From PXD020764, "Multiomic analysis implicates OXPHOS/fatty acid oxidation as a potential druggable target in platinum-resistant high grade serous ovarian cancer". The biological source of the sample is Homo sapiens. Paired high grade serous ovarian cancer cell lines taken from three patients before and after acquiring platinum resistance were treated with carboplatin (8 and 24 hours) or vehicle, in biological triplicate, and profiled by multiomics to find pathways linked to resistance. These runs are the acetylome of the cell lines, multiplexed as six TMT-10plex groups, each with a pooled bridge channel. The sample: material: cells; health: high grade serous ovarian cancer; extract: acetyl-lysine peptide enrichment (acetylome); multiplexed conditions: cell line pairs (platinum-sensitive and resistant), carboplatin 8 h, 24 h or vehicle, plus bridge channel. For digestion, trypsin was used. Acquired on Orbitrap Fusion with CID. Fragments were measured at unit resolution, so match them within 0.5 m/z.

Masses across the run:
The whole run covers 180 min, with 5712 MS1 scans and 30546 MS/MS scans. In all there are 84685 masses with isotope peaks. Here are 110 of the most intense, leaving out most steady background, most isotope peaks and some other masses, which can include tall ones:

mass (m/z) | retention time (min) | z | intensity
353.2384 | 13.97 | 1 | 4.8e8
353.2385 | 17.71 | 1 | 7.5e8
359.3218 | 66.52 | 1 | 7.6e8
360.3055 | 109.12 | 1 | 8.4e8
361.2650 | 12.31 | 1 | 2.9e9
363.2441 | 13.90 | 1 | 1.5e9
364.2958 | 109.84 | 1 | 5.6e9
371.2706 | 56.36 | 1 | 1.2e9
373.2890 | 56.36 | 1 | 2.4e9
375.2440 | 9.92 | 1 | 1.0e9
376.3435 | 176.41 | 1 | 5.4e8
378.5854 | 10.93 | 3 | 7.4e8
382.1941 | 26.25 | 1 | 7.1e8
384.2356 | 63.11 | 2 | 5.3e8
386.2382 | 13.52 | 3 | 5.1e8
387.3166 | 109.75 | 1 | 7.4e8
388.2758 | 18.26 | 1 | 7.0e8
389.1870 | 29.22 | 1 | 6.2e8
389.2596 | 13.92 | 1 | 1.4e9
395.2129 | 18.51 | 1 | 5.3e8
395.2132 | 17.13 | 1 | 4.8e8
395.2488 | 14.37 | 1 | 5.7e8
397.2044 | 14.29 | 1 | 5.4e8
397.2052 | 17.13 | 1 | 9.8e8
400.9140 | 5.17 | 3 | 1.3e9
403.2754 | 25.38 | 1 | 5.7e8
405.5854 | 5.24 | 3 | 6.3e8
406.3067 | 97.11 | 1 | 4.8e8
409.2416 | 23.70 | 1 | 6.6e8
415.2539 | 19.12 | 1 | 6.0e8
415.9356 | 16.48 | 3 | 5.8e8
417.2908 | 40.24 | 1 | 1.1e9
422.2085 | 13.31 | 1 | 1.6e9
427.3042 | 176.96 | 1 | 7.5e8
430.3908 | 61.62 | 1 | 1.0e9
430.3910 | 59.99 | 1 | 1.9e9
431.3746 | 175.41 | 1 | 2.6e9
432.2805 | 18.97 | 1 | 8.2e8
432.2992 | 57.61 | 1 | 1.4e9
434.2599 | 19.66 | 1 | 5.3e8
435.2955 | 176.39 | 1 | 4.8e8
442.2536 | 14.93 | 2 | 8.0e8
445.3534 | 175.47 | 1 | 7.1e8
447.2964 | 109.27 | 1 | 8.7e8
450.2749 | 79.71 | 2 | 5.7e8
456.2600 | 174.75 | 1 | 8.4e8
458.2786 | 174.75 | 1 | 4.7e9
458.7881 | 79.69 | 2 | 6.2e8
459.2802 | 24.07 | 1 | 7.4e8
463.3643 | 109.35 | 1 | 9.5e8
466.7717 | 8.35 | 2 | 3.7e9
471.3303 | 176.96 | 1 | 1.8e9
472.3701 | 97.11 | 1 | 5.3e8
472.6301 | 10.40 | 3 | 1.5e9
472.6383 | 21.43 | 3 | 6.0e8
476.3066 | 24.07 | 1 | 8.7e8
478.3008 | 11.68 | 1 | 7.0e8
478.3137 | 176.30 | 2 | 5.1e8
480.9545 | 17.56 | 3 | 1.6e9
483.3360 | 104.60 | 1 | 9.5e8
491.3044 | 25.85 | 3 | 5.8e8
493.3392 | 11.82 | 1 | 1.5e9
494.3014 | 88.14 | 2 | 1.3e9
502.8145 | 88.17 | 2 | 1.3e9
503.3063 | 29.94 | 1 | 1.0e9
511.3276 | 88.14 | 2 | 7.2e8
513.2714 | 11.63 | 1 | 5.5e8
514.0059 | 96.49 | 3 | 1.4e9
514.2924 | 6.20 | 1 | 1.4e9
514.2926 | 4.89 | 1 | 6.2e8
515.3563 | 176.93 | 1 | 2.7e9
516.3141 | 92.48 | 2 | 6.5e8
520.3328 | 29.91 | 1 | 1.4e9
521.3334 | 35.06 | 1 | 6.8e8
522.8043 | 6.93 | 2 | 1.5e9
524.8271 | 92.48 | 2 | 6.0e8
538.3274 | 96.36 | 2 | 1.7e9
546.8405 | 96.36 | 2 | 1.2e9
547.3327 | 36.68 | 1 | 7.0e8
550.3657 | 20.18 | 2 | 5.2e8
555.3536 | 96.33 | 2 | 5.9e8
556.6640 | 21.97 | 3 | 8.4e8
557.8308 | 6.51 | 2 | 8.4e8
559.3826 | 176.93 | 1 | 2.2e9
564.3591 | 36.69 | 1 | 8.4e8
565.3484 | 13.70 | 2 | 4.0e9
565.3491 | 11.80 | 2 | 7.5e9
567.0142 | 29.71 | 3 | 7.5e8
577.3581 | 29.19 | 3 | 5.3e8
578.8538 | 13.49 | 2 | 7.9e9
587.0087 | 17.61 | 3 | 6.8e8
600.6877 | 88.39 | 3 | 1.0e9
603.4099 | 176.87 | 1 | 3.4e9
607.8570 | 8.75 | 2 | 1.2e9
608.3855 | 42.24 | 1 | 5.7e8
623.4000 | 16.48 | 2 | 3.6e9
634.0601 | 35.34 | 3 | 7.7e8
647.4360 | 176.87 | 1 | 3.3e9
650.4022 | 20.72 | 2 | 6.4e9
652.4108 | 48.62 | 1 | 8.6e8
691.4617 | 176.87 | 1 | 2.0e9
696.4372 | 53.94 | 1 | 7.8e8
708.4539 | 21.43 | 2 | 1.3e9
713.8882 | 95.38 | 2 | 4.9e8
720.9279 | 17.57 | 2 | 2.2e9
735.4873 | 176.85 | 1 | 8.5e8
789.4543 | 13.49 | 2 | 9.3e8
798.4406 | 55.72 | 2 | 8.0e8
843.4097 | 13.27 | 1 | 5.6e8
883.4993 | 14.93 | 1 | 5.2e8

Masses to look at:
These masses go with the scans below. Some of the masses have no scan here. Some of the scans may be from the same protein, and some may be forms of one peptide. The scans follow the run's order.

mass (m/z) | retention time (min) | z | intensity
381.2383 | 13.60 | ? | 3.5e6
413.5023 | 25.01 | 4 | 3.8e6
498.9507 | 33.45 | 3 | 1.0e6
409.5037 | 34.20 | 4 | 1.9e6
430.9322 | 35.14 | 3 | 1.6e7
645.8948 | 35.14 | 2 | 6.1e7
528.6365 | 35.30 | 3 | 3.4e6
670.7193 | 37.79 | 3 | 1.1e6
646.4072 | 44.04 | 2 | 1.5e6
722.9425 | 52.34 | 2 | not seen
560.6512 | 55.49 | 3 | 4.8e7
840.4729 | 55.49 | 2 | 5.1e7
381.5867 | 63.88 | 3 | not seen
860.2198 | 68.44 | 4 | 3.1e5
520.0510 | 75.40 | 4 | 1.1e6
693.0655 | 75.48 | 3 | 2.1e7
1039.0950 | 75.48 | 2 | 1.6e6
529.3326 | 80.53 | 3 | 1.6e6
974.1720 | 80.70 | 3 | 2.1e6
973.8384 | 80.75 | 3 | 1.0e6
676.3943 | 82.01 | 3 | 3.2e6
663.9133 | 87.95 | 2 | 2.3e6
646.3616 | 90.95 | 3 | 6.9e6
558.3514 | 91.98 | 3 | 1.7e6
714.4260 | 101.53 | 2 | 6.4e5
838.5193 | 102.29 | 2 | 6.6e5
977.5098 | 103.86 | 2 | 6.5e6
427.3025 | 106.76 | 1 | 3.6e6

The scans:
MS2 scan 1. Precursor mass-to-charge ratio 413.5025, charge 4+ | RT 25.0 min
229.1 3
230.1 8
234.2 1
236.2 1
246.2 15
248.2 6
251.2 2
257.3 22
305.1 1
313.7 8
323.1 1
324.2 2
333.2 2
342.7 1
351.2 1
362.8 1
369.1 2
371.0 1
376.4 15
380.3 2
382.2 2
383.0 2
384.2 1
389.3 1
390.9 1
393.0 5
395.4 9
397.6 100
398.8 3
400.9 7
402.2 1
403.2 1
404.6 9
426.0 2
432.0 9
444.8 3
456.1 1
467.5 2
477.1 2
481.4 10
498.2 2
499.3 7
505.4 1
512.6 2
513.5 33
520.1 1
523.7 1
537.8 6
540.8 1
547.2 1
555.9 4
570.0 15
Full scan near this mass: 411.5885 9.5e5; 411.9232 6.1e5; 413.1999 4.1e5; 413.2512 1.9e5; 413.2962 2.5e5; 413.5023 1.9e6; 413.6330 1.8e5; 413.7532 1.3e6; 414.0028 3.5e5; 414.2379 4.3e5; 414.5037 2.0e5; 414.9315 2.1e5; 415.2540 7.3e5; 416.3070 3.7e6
Peak identities: 376.4 y1 | 257.3 y2²⁺ | 313.7 y3²⁺ | 499.3 b2 | 444.8 b5²⁺ | 570.0 b7²⁺ | 481.4 b2-H2O | 513.5 y2 or b6²⁺
Putative peptide: (tmt)-RILM(ox)EHIHK(tmt)
P(correct): 0.99
Alternative assignments: none close
Source protein: Large ribosomal subunit protein eL19 (RPL19, P84098)

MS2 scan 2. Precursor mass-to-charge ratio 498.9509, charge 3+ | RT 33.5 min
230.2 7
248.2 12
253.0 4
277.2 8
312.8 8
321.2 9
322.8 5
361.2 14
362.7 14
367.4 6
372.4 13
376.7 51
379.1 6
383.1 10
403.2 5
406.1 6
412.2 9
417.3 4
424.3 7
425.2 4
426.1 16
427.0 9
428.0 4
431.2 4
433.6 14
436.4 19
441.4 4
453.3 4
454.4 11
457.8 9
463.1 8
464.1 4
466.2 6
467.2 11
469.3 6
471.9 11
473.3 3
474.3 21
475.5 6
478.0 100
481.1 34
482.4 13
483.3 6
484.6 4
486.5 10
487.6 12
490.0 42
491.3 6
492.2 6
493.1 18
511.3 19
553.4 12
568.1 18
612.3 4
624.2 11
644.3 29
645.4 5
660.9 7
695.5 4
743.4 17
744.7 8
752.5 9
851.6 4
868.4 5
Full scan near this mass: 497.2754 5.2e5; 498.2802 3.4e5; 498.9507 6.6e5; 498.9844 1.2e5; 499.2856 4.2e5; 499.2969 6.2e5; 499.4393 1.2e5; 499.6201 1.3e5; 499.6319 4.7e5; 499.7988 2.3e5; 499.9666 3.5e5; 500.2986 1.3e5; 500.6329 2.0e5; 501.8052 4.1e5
Peak identities: 361.2 y2 | 474.3 y3 | 644.3 y4 | 743.4 y5 | 372.4 y5²⁺ | 436.4 y6²⁺ | 471.9 y7²⁺ | 424.3 b2 | 553.4 b3 | 624.2 b4 | 312.8 b4²⁺ | 752.5 b5 | 376.7 b5²⁺ | 851.6 b6 | 426.1 b6²⁺ | 511.3 b7²⁺ | 568.1 b8²⁺ | 660.9 b9²⁺ | 493.1 precursor-H2O³⁺ | 645.4 y4 isotope
Putative peptide: (tmt)-HGEAQVK(ac)IWR
P(correct): 0.99
Alternative assignments: none close
Source protein: Phosphoglycerate mutase 1 (PGAM1, P18669) (or a close relative)

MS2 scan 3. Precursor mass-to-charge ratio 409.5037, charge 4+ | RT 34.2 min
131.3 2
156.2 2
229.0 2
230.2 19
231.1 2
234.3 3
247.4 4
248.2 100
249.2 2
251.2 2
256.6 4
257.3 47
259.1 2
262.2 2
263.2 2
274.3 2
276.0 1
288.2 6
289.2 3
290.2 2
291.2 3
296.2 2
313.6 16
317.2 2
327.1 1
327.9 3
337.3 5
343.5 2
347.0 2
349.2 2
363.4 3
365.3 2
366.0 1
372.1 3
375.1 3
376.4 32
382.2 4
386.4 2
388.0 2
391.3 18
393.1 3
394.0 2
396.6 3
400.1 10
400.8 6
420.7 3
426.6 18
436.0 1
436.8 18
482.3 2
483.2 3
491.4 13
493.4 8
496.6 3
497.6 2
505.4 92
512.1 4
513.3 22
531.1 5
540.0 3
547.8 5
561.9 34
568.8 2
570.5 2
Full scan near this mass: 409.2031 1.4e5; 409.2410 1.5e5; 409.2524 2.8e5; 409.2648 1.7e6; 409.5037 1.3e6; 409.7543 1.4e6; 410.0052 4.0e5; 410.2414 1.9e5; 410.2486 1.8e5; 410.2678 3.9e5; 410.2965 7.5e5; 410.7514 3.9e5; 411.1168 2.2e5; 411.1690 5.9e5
Compared with scan 1, the neutral mass is about 16.00 Da lighter. The peaks in common include scan 1's y1, y2²⁺ and y3²⁺. Moved by the same mass, divided by the ion's charge: scan 1's b5²⁺ to 436.8, b7²⁺ to 561.9.
Peak identities: 376.4 y1 | 513.3 y2 | 257.3 y2²⁺ | 313.6 y3²⁺ | 436.8 b5²⁺ | 505.4 b6²⁺ | 561.9 b7²⁺
Putative peptide: (tmt)-RILMEHIHK(tmt)
P(correct): 0.99
Alternative assignments: none close
Source protein: Large ribosomal subunit protein eL19 (RPL19, P84098)

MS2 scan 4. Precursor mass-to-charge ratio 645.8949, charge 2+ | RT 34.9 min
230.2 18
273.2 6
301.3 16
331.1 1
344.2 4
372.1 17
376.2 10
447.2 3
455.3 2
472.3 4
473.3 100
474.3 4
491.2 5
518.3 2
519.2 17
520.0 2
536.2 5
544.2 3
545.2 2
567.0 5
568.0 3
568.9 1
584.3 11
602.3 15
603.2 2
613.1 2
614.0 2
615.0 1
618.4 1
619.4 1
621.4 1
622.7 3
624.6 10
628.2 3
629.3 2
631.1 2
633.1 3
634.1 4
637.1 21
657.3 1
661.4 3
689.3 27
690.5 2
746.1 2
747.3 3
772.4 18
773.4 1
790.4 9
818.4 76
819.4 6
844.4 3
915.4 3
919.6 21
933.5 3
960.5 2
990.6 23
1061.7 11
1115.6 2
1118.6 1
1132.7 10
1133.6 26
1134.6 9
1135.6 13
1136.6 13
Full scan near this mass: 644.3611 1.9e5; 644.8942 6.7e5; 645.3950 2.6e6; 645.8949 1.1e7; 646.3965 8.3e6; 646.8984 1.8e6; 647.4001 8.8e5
Peak identities: 376.2 y1 | 473.3 y2 | 602.3 y3 | 772.4 y4 | 919.6 y5 | 990.6 y6 | 301.3 b1 | 372.1 b2 | 519.2 b3 | 689.3 b4 | 818.4 b5 | 915.4 b6 | 584.3 y3-H2O | 273.2 a1 | 344.2 a2 | 491.2 a3 | 661.4 a4 | 637.1 precursor-H2O²⁺ | 474.3 y2 isotope | 520.0 b3 isotope | 603.2 y3 isotope | 773.4 y4 isotope | 819.4 b5 isotope
Putative peptide: (tmt)-AAFK(ac)EPK(tmt)
P(correct): 0.99
Alternative assignments: none close
Source protein: Protein ENL (MLLT1, Q03111)

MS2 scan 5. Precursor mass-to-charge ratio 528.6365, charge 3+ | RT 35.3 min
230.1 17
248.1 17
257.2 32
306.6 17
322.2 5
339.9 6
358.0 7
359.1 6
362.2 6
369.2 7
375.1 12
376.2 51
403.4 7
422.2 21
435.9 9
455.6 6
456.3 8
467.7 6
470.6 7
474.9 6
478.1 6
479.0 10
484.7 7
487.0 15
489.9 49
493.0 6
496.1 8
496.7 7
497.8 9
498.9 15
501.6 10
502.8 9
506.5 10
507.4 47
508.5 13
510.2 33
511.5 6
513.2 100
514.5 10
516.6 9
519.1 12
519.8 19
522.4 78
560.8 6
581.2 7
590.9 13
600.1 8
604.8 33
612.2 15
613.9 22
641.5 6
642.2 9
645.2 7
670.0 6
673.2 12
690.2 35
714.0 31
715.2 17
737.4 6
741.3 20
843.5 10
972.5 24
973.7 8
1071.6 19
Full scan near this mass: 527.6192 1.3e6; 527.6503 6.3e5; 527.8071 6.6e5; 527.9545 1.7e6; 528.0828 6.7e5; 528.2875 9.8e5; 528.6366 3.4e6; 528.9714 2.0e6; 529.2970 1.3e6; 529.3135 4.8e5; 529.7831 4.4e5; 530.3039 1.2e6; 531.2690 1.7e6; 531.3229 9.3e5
Peak identities: 376.2 y1 | 513.2 y2 | 257.2 y2²⁺ | 612.2 y3 | 306.6 y3²⁺ | 741.3 y4 | 456.3 y5²⁺ | 673.2 b3 | 843.5 b4 | 422.2 b4²⁺ | 972.5 b5 | 1071.6 b6 | 604.8 b7²⁺ | 496.1 y2-NH3 | 362.2 y4-H2O²⁺ | 645.2 a3 | 487.0 b2 or b5²⁺ | 522.4 precursor-H2O³⁺
Putative peptide: (tmt)-EQWK(ac)EVHK(tmt)
P(correct): 0.99
Alternative assignments: none close
Source protein: L-lactate dehydrogenase A chain (LDHA, P00338)

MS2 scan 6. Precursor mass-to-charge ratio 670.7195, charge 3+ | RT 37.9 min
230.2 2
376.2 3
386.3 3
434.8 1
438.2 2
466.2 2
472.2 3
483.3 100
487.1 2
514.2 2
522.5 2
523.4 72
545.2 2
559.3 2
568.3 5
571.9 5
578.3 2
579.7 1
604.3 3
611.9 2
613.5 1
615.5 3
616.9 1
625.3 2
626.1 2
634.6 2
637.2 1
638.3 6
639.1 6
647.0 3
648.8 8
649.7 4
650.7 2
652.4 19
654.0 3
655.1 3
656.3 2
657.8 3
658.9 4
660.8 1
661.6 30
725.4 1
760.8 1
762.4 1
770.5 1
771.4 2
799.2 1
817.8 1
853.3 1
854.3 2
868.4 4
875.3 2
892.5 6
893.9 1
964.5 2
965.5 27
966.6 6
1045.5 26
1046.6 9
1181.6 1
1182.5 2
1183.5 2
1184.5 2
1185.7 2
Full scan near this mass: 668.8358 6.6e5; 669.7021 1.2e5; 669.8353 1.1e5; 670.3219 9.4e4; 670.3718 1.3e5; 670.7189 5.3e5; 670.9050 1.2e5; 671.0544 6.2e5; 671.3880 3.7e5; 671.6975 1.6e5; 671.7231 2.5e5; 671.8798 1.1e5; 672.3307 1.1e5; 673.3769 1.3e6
Peak identities: 376.2 y1 | 386.3 y5²⁺ | 868.4 y6 | 965.5 y7 | 483.3 y7²⁺ | 568.3 y8²⁺ | 875.3 b6 | 1045.5 b7 | 523.4 b7²⁺ | 571.9 b8²⁺ | 514.2 b7-H2O²⁺ | 966.6 y7 isotope | 1046.6 b7 isotope
Putative peptide: (tmt)-EPPPPQK(ac)PPPPNSK(tmt)
P(correct): 0.90
Alternative assignments: none close
Source protein: Protein ENL (MLLT1, Q03111)

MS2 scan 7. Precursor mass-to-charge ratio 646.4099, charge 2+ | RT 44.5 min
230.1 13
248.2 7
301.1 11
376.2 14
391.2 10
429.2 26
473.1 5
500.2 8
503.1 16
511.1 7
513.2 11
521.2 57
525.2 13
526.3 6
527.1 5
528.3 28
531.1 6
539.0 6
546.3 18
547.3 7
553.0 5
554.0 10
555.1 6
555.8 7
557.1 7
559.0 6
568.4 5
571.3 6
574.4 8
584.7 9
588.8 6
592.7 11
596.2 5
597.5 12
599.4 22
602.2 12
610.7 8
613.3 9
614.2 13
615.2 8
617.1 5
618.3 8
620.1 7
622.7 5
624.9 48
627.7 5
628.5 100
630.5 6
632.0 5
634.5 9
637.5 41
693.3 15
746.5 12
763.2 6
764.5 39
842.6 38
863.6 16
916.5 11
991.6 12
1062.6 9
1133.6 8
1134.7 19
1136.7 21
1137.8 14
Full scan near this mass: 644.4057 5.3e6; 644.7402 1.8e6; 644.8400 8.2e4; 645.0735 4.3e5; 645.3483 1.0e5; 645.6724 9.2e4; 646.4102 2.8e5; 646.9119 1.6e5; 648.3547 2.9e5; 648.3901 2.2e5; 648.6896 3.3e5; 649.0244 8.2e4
Peak identities: 376.2 y1 | 546.3 y2 | 693.3 y3 | 764.5 y4 | 863.6 y5 | 991.6 y6 | 301.1 b1 | 429.2 b2 | 528.3 b3 | 599.4 b4 | 746.5 b5 | 916.5 b6 | 571.3 a4 | 637.5 precursor-H2O²⁺ | 547.3 y2 isotope
Putative peptide: (tmt)-AQVAFK(ac)K(tmt)
P(correct): 0.99
Alternative assignments: none close
Source protein: Zinc finger protein 407 (ZNF407, Q9C0G0)

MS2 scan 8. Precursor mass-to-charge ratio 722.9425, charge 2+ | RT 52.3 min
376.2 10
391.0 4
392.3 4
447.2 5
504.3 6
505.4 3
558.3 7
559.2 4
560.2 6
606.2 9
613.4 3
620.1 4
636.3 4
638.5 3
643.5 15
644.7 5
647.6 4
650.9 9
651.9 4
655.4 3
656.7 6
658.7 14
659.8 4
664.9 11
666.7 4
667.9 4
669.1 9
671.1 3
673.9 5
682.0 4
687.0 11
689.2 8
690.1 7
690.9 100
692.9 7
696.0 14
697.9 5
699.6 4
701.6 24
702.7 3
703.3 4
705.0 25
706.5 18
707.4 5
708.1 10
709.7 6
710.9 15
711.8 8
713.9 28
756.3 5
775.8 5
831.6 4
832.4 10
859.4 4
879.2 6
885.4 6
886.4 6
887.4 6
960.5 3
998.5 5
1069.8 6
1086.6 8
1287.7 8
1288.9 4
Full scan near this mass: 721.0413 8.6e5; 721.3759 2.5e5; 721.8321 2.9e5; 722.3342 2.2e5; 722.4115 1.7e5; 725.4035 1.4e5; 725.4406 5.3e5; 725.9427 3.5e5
Peak identities: 376.2 y1 | 447.2 y2 | 560.2 y3 | 689.2 y4 | 859.4 y5 | 1086.6 y7 | 756.3 b4 | 885.4 b5 | 998.5 b6 | 558.3 a3 | 713.9 precursor-H2O²⁺
Putative peptide: (tmt)-ENLK(ac)EIAK(tmt)
P(correct): 0.75
Alternative assignments: (tmt)-NAVELELAK(tmt) 0.10
Another sequence also explains some of the peaks.
Source protein: Methylmalonate-semialdehyde/malonate-semialdehyde dehydrogenase [acylating], mitochondrial (ALDH6A1, Q02252), if the peptide is right

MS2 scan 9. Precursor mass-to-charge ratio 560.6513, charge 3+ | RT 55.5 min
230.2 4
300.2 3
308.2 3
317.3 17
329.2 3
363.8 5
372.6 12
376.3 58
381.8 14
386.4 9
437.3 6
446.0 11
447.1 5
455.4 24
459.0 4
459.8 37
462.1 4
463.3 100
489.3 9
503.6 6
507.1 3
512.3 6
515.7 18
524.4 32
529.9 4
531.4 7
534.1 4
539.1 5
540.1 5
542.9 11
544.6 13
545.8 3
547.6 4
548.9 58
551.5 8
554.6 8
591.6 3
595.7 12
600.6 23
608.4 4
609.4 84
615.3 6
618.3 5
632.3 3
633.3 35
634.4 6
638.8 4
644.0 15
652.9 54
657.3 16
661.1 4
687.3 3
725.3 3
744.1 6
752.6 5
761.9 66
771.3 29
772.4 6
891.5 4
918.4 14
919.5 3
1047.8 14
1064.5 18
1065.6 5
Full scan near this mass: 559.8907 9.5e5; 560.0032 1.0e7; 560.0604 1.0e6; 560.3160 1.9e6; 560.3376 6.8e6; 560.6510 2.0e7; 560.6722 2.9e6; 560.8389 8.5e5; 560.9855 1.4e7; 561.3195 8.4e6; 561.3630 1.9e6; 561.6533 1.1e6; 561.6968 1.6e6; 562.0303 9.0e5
Peak identities: 376.3 y1 | 463.3 y2 | 633.3 y3 | 381.8 y4²⁺ | 455.4 y5²⁺ | 512.3 y6²⁺ | 657.3 b4 | 771.3 b5 | 386.4 b5²⁺ | 918.4 b6 | 459.8 b6²⁺ | 524.4 b7²⁺ | 609.4 b8²⁺ | 652.9 b9²⁺ | 615.3 y3-H2O | 891.5 y5-H2O | 644.0 b9-H2O²⁺ | 317.3 a1 or y3²⁺ | 515.7 b7-H2O²⁺ or b7-NH3²⁺ | 554.6 precursor-H2O³⁺ | 634.4 y3 isotope | 772.4 b5 isotope | 919.5 b6 isotope
Putative peptide: (tmt)-DVNVNFEK(ac)SK(tmt)
P(correct): 0.99
Alternative assignments: none close
Source protein: Prostaglandin E synthase 3 (PTGES3, Q15185)

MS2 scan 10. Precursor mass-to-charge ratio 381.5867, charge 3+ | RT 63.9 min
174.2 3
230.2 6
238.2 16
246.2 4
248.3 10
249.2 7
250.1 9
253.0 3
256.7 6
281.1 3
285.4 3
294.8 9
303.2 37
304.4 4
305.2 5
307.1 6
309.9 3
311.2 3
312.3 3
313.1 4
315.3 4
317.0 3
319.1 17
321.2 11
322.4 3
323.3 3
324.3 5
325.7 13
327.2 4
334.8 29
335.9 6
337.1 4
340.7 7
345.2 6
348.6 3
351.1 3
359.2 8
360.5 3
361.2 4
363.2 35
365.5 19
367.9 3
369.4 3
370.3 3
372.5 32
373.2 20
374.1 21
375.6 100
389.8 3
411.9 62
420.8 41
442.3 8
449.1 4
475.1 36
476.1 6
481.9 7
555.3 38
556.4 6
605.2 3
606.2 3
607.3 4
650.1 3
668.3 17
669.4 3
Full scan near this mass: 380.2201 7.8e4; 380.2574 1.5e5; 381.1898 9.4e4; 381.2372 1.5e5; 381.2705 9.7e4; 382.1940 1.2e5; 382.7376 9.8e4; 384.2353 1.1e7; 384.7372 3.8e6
Peak identities: 303.2 y3 | 374.1 y4 | 475.1 y5 | 238.2 y5²⁺ | 294.8 y6²⁺ | 351.1 y7²⁺ | 442.3 b2 | 555.3 b3 | 668.3 b4 | 334.8 b4²⁺ | 420.8 b6²⁺ | 325.7 b4-H2O²⁺ | 411.9 b6-H2O²⁺ | 375.6 precursor-H2O³⁺ | 476.1 y5 isotope | 556.4 b3 isotope | 669.4 b4 isotope
Putative peptide: (tmt)-LVIITAGAR
P(correct): 0.99
Alternative assignments: none close
Source protein: L-lactate dehydrogenase A chain (LDHA, P00338) (or a close relative)

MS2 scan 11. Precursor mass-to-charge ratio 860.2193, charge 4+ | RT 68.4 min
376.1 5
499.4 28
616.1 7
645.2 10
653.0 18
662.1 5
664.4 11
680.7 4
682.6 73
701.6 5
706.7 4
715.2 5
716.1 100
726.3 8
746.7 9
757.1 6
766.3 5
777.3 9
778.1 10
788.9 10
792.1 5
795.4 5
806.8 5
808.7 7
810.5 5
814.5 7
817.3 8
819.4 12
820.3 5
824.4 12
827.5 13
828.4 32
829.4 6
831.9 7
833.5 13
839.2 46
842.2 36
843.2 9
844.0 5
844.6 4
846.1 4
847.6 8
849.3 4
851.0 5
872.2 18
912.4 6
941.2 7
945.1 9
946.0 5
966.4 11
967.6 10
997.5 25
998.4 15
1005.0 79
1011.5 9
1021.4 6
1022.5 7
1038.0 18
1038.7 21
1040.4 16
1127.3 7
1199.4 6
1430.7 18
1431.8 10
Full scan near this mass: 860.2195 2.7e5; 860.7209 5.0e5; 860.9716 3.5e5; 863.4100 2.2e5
Peak identities: 376.1 y1 | 997.5 y7 | 499.4 y7²⁺ | 682.6 y11²⁺ | 746.7 y12²⁺ | 810.5 y13²⁺ | 1005.0 y17²⁺ | 1040.4 y18²⁺ | 966.4 b10 | 1430.7 b15 | 1038.0 b21²⁺ | 824.4 a8 | 716.1 y4 or b15²⁺ | 998.4 y7 isotope | 1431.8 b15 isotope
Putative peptide: (tmt)-GPPGGAGEGGPPAQAPPPPQQPPTAPPSGLK(ac)K(tmt)
P(correct): 0.90
Alternative assignments: none close
Source protein: B-cell CLL/lymphoma 9-like protein (BCL9L, Q86UU0)

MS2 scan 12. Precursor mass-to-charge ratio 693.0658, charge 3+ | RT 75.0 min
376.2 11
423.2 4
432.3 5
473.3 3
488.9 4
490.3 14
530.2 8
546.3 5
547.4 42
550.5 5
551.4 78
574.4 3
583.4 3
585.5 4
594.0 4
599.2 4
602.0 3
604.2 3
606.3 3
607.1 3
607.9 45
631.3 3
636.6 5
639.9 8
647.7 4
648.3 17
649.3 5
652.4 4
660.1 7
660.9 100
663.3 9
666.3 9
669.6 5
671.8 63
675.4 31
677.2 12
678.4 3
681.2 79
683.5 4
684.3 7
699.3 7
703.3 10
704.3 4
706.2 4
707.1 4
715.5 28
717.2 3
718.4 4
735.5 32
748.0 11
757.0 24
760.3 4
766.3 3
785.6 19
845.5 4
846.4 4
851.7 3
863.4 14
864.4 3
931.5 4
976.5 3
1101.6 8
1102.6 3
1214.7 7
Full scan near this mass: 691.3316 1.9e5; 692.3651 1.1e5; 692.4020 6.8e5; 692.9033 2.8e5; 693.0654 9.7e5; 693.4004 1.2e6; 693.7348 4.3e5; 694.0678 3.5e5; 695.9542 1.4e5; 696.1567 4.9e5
Peak identities: 376.2 y1 | 490.3 y2 | 547.4 y3 | 648.3 y4 | 735.5 y5 | 863.4 y6 | 976.5 y7 | 488.9 y7²⁺ | 703.3 b4 | 760.3 b5 | 931.5 b7 | 1101.6 b8 | 551.4 b8²⁺ | 1214.7 b9 | 607.9 b9²⁺ | 671.8 b10²⁺ | 715.5 b11²⁺ | 845.5 y6-H2O | 757.0 b12-H2O²⁺ | 785.6 b13-H2O²⁺ | 675.4 a4 | 663.3 b10-H2O²⁺ or b10-NH3²⁺ | 649.3 y4 isotope | 704.3 b4 isotope | 864.4 y6 isotope | 1102.6 b8 isotope
Putative peptide: (tmt)-INFVGGNK(ac)LQSTGNK(tmt)
P(correct): 0.99
Alternative assignments: none close
Source protein: Zinc finger RNA-binding protein (ZFR, Q96KR1)

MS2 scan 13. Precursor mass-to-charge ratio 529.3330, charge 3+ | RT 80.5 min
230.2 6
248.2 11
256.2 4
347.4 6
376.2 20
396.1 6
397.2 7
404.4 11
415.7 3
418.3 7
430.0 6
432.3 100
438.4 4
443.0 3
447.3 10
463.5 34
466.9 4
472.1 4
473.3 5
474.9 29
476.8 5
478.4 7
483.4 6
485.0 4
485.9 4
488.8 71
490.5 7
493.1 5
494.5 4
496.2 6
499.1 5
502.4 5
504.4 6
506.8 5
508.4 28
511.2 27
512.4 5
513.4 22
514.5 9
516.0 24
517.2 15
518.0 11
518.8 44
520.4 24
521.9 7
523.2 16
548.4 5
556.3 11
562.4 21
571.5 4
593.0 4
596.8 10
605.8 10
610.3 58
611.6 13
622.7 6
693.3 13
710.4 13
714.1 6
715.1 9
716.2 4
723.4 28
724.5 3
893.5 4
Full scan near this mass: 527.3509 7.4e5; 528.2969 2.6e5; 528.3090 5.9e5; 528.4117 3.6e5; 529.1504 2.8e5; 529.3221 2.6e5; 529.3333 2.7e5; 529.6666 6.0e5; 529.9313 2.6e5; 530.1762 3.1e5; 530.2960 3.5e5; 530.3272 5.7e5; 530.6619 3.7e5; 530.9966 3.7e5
Peak identities: 376.2 y1 | 463.5 y2 | 610.3 y3 | 723.4 y4 | 893.5 y5 | 447.3 y5²⁺ | 516.0 y6²⁺ | 556.3 b3 | 693.3 b4 | 347.4 b4²⁺ | 432.3 b5²⁺ | 488.8 b6²⁺ | 562.4 b7²⁺ | 605.8 b8²⁺ | 404.4 b8³⁺ | 596.8 b8-H2O²⁺ | 724.5 y4 isotope
Putative peptide: (tmt)-NVIHK(ac)IFSK(tmt)
P(correct): 0.95
Alternative assignments: none close
Source protein: Eukaryotic translation initiation factor 3 subunit B (EIF3B, P55884)

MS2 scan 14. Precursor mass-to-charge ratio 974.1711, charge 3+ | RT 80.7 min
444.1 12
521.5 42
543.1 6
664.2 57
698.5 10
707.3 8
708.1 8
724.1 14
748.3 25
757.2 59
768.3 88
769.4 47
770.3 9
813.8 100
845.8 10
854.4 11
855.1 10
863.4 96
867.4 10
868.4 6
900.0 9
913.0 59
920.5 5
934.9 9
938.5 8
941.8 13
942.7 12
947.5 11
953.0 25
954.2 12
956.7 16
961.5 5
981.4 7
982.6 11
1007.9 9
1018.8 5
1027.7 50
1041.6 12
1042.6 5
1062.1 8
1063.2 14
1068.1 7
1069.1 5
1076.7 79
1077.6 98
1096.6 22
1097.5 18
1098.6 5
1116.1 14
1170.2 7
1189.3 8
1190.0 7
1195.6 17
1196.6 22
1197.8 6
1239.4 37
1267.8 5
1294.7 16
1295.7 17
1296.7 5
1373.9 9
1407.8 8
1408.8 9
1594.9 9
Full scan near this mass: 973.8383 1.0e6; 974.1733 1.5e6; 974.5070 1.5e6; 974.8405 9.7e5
Peak identities: 444.1 y4 | 543.1 y5 | 768.3 y7 | 867.4 y8 | 981.4 y9 | 1096.6 y10 | 1195.6 y11 | 1294.7 y12 | 1407.8 y13 | 855.1 y16²⁺ | 664.2 b10²⁺ | 708.1 b11²⁺ | 757.2 b12²⁺ | 813.8 b13²⁺ | 863.4 b14²⁺ | 913.0 b15²⁺ | 1027.7 b17²⁺ | 1076.7 b18²⁺ | 1190.0 b20²⁺ | 1239.4 b21²⁺ | 1267.8 b22²⁺ | 1373.9 b24²⁺ | 748.3 b12-H2O²⁺ | 961.5 b16-H2O²⁺ | 1068.1 b18-H2O²⁺ | 769.4 y7 isotope | 868.4 y8 isotope
Putative peptide: (tmt)-DRPQ(deam)EADGIDSVIVVDNVPQVGPDR
P(correct): 0.70
Alternative assignments: (tmt)-DR(cit)PQEADGIDSVIVVDNVPQVGPDR 0.05
The doubt is over which residue is modified.
Source protein: Eukaryotic translation initiation factor 3 subunit B (EIF3B, P55884), if the peptide is right

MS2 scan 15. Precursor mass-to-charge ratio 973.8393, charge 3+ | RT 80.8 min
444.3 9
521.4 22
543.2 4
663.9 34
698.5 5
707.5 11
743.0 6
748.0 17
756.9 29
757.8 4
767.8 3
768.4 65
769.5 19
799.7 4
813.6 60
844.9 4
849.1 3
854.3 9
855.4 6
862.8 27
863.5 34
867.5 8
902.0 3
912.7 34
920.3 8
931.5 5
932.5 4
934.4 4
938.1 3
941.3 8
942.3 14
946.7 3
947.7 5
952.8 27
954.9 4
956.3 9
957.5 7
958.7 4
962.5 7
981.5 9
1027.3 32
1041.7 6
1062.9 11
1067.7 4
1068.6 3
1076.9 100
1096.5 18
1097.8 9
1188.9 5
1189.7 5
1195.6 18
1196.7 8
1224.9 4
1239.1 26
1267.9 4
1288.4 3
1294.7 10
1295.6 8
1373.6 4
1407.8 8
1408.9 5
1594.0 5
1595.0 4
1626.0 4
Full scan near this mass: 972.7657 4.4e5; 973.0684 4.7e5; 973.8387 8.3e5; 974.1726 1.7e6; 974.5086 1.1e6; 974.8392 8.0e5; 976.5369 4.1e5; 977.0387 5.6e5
Peak identities: 444.3 y4 | 543.2 y5 | 768.4 y7 | 867.5 y8 | 981.5 y9 | 1096.5 y10 | 1195.6 y11 | 1294.7 y12 | 1407.8 y13 | 1594.0 y15 | 1288.4 y24²⁺ | 521.4 b7²⁺ | 663.9 b10²⁺ | 707.5 b11²⁺ | 756.9 b12²⁺ | 1626.0 b13 | 813.6 b13²⁺ | 862.8 b14²⁺ | 912.7 b15²⁺ | 1027.3 b17²⁺ | 1076.9 b18²⁺ | 1239.1 b21²⁺ | 748.0 b12-H2O²⁺ | 1067.7 b18-H2O²⁺ | 769.5 y7 isotope | 1196.7 y11 isotope | 1295.6 y12 isotope | 1408.9 y13 isotope | 1595.0 y15 isotope
Putative peptide: (tmt)-DRPQEADGIDSVIVVDNVPQVGPDR
P(correct): 0.99
Alternative assignments: none close
Source protein: Eukaryotic translation initiation factor 3 subunit B (EIF3B, P55884)

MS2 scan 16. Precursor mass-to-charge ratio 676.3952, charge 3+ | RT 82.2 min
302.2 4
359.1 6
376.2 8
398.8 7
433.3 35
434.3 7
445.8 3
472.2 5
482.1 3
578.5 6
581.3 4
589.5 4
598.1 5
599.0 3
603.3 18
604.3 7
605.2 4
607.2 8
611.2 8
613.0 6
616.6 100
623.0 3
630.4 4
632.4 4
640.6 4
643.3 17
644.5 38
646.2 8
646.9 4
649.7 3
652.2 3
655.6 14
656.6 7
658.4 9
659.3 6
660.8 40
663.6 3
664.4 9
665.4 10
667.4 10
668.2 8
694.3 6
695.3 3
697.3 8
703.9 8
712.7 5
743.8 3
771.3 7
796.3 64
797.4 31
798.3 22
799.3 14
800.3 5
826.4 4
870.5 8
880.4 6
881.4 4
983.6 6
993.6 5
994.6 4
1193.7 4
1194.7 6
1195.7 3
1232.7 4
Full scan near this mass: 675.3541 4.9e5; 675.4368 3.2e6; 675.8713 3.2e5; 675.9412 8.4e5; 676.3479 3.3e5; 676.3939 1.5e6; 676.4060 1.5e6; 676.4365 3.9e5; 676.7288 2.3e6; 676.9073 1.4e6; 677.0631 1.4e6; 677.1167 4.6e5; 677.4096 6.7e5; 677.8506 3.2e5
Peak identities: 376.2 y1 | 433.3 y2 | 603.3 y3 | 616.6 y9²⁺ | 694.3 y11²⁺ | 697.3 b5 | 796.3 b6 | 826.4 b14²⁺ | 434.3 y2 isotope | 604.3 y3 isotope | 797.4 b6 isotope
Putative peptide: (tmt)-NPQAGVPPFSSLK(ac)GK(tmt)
P(correct): 0.99
Alternative assignments: none close
Source protein: B-cell CLL/lymphoma 9-like protein (BCL9L, Q86UU0)

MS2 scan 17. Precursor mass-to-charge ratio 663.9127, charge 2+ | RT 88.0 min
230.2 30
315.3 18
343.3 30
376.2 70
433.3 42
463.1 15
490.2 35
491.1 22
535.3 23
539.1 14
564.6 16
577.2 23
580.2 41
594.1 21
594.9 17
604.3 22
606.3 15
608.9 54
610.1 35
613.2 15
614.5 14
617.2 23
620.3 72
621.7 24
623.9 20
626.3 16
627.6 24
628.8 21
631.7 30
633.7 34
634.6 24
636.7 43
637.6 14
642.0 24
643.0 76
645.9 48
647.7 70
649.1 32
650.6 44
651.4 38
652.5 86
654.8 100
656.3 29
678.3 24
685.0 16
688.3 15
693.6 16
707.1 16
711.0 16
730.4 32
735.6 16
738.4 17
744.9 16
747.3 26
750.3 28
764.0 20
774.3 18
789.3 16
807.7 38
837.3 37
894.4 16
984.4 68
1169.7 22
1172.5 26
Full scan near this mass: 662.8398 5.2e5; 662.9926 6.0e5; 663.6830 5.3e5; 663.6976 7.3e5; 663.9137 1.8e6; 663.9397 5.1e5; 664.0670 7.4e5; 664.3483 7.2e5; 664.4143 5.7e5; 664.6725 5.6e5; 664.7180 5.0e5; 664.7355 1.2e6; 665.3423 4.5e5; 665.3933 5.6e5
Peak identities: 376.2 y1 | 433.3 y2 | 580.2 y3 | 750.3 y4 | 837.3 y5 | 984.4 y6 | 343.3 b1 | 490.2 b2 | 577.2 b3 | 747.3 b4 | 894.4 b5 | 730.4 b4-NH3 | 654.8 precursor-H2O²⁺
Putative peptide: (tmt)-IFSK(ac)FGK(tmt)
P(correct): 0.99
Alternative assignments: none close
Source protein: Eukaryotic translation initiation factor 3 subunit B (EIF3B, P55884)

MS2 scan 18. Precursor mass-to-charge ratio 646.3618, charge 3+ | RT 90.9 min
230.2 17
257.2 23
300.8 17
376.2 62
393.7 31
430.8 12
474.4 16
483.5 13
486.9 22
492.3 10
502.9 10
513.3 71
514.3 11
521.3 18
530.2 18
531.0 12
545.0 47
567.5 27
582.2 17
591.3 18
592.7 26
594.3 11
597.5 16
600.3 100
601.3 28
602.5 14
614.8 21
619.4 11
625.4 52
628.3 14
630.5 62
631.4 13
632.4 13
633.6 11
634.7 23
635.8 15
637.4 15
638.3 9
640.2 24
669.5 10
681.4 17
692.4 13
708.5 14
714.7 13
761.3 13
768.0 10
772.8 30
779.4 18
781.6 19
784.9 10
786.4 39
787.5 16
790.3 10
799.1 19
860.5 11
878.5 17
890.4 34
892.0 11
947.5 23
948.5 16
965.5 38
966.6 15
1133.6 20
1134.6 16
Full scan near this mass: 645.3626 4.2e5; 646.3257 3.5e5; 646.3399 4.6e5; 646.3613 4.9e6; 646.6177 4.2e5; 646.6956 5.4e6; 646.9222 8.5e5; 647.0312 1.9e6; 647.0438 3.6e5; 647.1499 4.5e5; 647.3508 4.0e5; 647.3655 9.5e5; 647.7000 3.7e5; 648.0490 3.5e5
Peak identities: 376.2 y1 | 513.3 y2 | 257.2 y2²⁺ | 600.3 y3 | 300.8 y3²⁺ | 786.4 y4 | 393.7 y4²⁺ | 486.9 y5²⁺ | 530.2 y6²⁺ | 772.8 y11²⁺ | 492.3 b2 | 591.3 b3 | 692.4 b4 | 779.4 b5 | 878.5 b6 | 965.5 b7 | 483.5 b7²⁺ | 669.5 b9²⁺ | 781.6 b11²⁺ | 860.5 b6-H2O | 430.8 b6-H2O²⁺ | 947.5 b7-H2O | 514.3 y2 isotope | 601.3 y3 isotope | 787.5 y4 isotope | 948.5 b7-H2O isotope | 966.6 b7 isotope
Putative peptide: (tmt)-YVVTSVSWWSHK(tmt)
P(correct): 0.99
Alternative assignments: none close
Source protein: Eukaryotic translation initiation factor 3 subunit B (EIF3B, P55884)

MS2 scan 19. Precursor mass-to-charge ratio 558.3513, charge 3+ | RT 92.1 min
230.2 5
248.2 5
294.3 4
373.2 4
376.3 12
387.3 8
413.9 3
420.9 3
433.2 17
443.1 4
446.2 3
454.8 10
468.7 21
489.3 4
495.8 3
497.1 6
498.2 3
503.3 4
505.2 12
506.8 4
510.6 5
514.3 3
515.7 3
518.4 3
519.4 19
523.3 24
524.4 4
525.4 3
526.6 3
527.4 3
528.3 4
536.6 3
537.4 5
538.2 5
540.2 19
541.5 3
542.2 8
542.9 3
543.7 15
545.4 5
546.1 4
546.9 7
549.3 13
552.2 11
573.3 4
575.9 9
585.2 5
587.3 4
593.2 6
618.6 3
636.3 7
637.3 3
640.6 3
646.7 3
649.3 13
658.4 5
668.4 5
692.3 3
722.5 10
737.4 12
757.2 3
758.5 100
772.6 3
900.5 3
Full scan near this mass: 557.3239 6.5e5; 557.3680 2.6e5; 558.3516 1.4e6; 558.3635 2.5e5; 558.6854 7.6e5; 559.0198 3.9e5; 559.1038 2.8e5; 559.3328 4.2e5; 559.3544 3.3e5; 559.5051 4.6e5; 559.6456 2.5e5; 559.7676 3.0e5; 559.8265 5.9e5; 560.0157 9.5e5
Peak identities: 376.3 y1 | 523.3 y2 | 636.3 y3 | 737.4 y4 | 900.5 y5 | 543.7 y6²⁺ | 587.3 b1 | 387.3 b2²⁺ | 468.7 b3²⁺ | 519.4 b4²⁺ | 575.9 b5²⁺ | 649.3 b6²⁺ | 505.2 y2-H2O | 524.4 y2 isotope | 637.3 y3 isotope
Putative peptide: (tmt)-K(tmt)WYTIFK(tmt)
P(correct): 0.99
Alternative assignments: none close
Source protein: Ubiquitin-like protein 5 (UBL5, Q9BZL1)

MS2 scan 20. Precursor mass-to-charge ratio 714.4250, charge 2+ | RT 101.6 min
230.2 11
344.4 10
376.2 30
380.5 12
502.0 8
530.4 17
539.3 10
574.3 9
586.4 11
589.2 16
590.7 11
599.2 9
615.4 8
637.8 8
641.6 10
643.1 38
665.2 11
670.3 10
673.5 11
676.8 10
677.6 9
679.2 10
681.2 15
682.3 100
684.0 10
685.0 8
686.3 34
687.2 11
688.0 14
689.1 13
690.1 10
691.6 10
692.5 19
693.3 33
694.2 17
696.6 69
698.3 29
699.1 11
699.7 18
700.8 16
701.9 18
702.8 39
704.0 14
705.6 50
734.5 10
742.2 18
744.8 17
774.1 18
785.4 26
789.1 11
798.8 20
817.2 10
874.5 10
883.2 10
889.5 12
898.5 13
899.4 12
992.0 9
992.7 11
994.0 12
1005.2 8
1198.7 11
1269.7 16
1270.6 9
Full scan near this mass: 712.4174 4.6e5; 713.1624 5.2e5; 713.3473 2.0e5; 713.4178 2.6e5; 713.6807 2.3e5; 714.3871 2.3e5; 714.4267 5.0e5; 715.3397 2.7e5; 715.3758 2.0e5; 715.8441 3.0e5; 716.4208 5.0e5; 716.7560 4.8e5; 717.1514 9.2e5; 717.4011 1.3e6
Peak identities: 376.2 y1 | 539.3 y2 | 686.3 y3 | 785.4 y4 | 898.5 y5 | 530.4 b2 | 643.1 b3 | 742.2 b4 | 889.5 b5 | 502.0 a2 | 615.4 a3 | 705.6 precursor-H2O²⁺ | 687.2 y3 isotope
Putative peptide: (tmt)-NWLVFYK(tmt)
P(correct): 0.99
Alternative assignments: none close
Source protein: von Willebrand factor A domain-containing protein 8 (VWA8, A3KMH1)

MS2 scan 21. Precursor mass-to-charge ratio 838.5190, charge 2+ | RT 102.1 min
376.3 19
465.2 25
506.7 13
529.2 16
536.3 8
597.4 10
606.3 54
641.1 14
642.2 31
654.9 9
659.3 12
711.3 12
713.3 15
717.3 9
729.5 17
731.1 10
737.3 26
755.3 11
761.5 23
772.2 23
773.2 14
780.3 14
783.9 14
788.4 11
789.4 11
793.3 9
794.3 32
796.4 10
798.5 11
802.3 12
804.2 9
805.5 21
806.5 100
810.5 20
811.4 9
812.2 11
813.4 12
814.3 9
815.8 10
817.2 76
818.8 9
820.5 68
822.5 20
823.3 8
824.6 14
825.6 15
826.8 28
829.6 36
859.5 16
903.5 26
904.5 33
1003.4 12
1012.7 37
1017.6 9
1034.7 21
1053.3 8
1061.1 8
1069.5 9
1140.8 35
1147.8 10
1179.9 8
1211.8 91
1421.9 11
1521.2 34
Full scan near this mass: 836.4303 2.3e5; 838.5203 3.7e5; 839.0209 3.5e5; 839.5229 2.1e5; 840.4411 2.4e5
Peak identities: 465.2 y4 | 536.3 y5 | 1034.7 y9 | 1147.8 y10 | 529.2 b3 | 642.2 b4 | 729.5 b5 | 1012.7 b7 | 1140.8 b8 | 1211.8 b9 | 606.3 b9²⁺ | 1421.9 b11 | 1521.2 b12 | 1017.6 y9-NH3 | 824.6 b6-H2O | 829.6 precursor-H2O²⁺
Putative peptide: (tmt)-SVLISLK(ac)QAPLVH
P(correct): 0.99
Alternative assignments: none close
Source protein: Clathrin light chain A (CLTA, P09496)

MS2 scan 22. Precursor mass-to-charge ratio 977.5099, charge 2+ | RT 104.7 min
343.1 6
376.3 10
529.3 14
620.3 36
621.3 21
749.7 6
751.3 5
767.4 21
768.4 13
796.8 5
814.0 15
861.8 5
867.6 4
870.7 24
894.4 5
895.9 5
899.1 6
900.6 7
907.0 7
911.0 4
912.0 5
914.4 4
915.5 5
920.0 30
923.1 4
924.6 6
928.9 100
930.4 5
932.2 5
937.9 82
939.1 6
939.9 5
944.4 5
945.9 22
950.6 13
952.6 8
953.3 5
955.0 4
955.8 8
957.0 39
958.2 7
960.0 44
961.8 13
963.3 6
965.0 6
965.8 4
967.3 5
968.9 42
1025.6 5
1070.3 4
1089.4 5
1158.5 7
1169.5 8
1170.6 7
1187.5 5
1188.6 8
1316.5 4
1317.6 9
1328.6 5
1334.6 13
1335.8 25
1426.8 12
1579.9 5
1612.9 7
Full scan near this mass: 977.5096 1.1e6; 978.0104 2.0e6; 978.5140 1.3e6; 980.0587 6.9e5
Peak identities: no assignments
Putative peptide: no reliable match

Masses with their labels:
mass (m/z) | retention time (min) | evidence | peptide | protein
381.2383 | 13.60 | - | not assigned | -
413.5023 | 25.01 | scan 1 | (tmt)-RILM(ox)EHIHK(tmt) | RPL19
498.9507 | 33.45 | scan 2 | (tmt)-HGEAQVK(ac)IWR | PGAM1 (or a close relative)
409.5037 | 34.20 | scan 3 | (tmt)-RILMEHIHK(tmt) | RPL19
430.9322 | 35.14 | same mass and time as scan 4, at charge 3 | (tmt)-AAFK(ac)EPK(tmt) | MLLT1
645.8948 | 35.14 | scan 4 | (tmt)-AAFK(ac)EPK(tmt) | MLLT1
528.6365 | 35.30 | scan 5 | (tmt)-EQWK(ac)EVHK(tmt) | LDHA
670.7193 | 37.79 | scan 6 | (tmt)-EPPPPQK(ac)PPPPNSK(tmt) | MLLT1
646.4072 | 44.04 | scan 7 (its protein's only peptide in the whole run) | (tmt)-AQVAFK(ac)K(tmt) | ZNF407 (rests on one peptide)
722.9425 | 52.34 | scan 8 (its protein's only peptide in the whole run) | (tmt)-ENLK(ac)EIAK(tmt) (uncertain) | ALDH6A1, if the peptide is right (rests on one peptide)
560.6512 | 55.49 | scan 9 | (tmt)-DVNVNFEK(ac)SK(tmt) | PTGES3
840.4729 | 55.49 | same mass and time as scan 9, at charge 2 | (tmt)-DVNVNFEK(ac)SK(tmt) | PTGES3
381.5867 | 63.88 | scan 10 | (tmt)-LVIITAGAR | LDHA (or a close relative)
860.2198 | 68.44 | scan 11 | (tmt)-GPPGGAGEGGPPAQAPPPPQQPPTAPPSGLK(ac)K(tmt) | BCL9L
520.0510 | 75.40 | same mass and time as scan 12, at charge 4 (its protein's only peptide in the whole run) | (tmt)-INFVGGNK(ac)LQSTGNK(tmt) | ZFR (rests on one peptide)
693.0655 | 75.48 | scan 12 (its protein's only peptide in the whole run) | (tmt)-INFVGGNK(ac)LQSTGNK(tmt) | ZFR (rests on one peptide)
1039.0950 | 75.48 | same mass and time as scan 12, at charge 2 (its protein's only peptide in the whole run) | (tmt)-INFVGGNK(ac)LQSTGNK(tmt) | ZFR (rests on one peptide)
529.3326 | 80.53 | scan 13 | (tmt)-NVIHK(ac)IFSK(tmt) | EIF3B
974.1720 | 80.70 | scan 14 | (tmt)-DRPQ(deam)EADGIDSVIVVDNVPQVGPDR (uncertain) | EIF3B, if the peptide is right
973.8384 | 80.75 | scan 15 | (tmt)-DRPQEADGIDSVIVVDNVPQVGPDR | EIF3B
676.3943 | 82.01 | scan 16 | (tmt)-NPQAGVPPFSSLK(ac)GK(tmt) | BCL9L
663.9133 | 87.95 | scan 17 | (tmt)-IFSK(ac)FGK(tmt) | EIF3B
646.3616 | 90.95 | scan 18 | (tmt)-YVVTSVSWWSHK(tmt) | EIF3B
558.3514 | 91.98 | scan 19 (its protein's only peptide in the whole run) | (tmt)-K(tmt)WYTIFK(tmt) | UBL5 (rests on one peptide)
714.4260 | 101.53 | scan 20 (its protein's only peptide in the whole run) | (tmt)-NWLVFYK(tmt) | VWA8 (rests on one peptide)
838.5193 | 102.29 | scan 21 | (tmt)-SVLISLK(ac)QAPLVH | CLTA
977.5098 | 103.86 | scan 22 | not assigned | -
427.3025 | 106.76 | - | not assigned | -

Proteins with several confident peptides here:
- Scans 4 and 6: 2 peptides of Protein ENL (MLLT1, Q03111). These scans cover residues 249-255 and 456-469 of its 559 residues.
- Scans 5 and 10: 2 peptides of L-lactate dehydrogenase A chain (LDHA, P00338). These scans cover residues 91-99 and 225-232 of its 332 residues. 1 of the peptides could also come from a close relative.
- Scans 11 and 16: 2 peptides of B-cell CLL/lymphoma 9-like protein (BCL9L, Q86UU0). These scans cover residues 96-110 and 433-464 of its 1499 residues.
- Scans 13, 15, 17 and 18: 4 peptides of Eukaryotic translation initiation factor 3 subunit B (EIF3B, P55884). These scans cover residues 175-199, 205-216 and 665-676 of its 814 residues. Scan 14 may belong here too.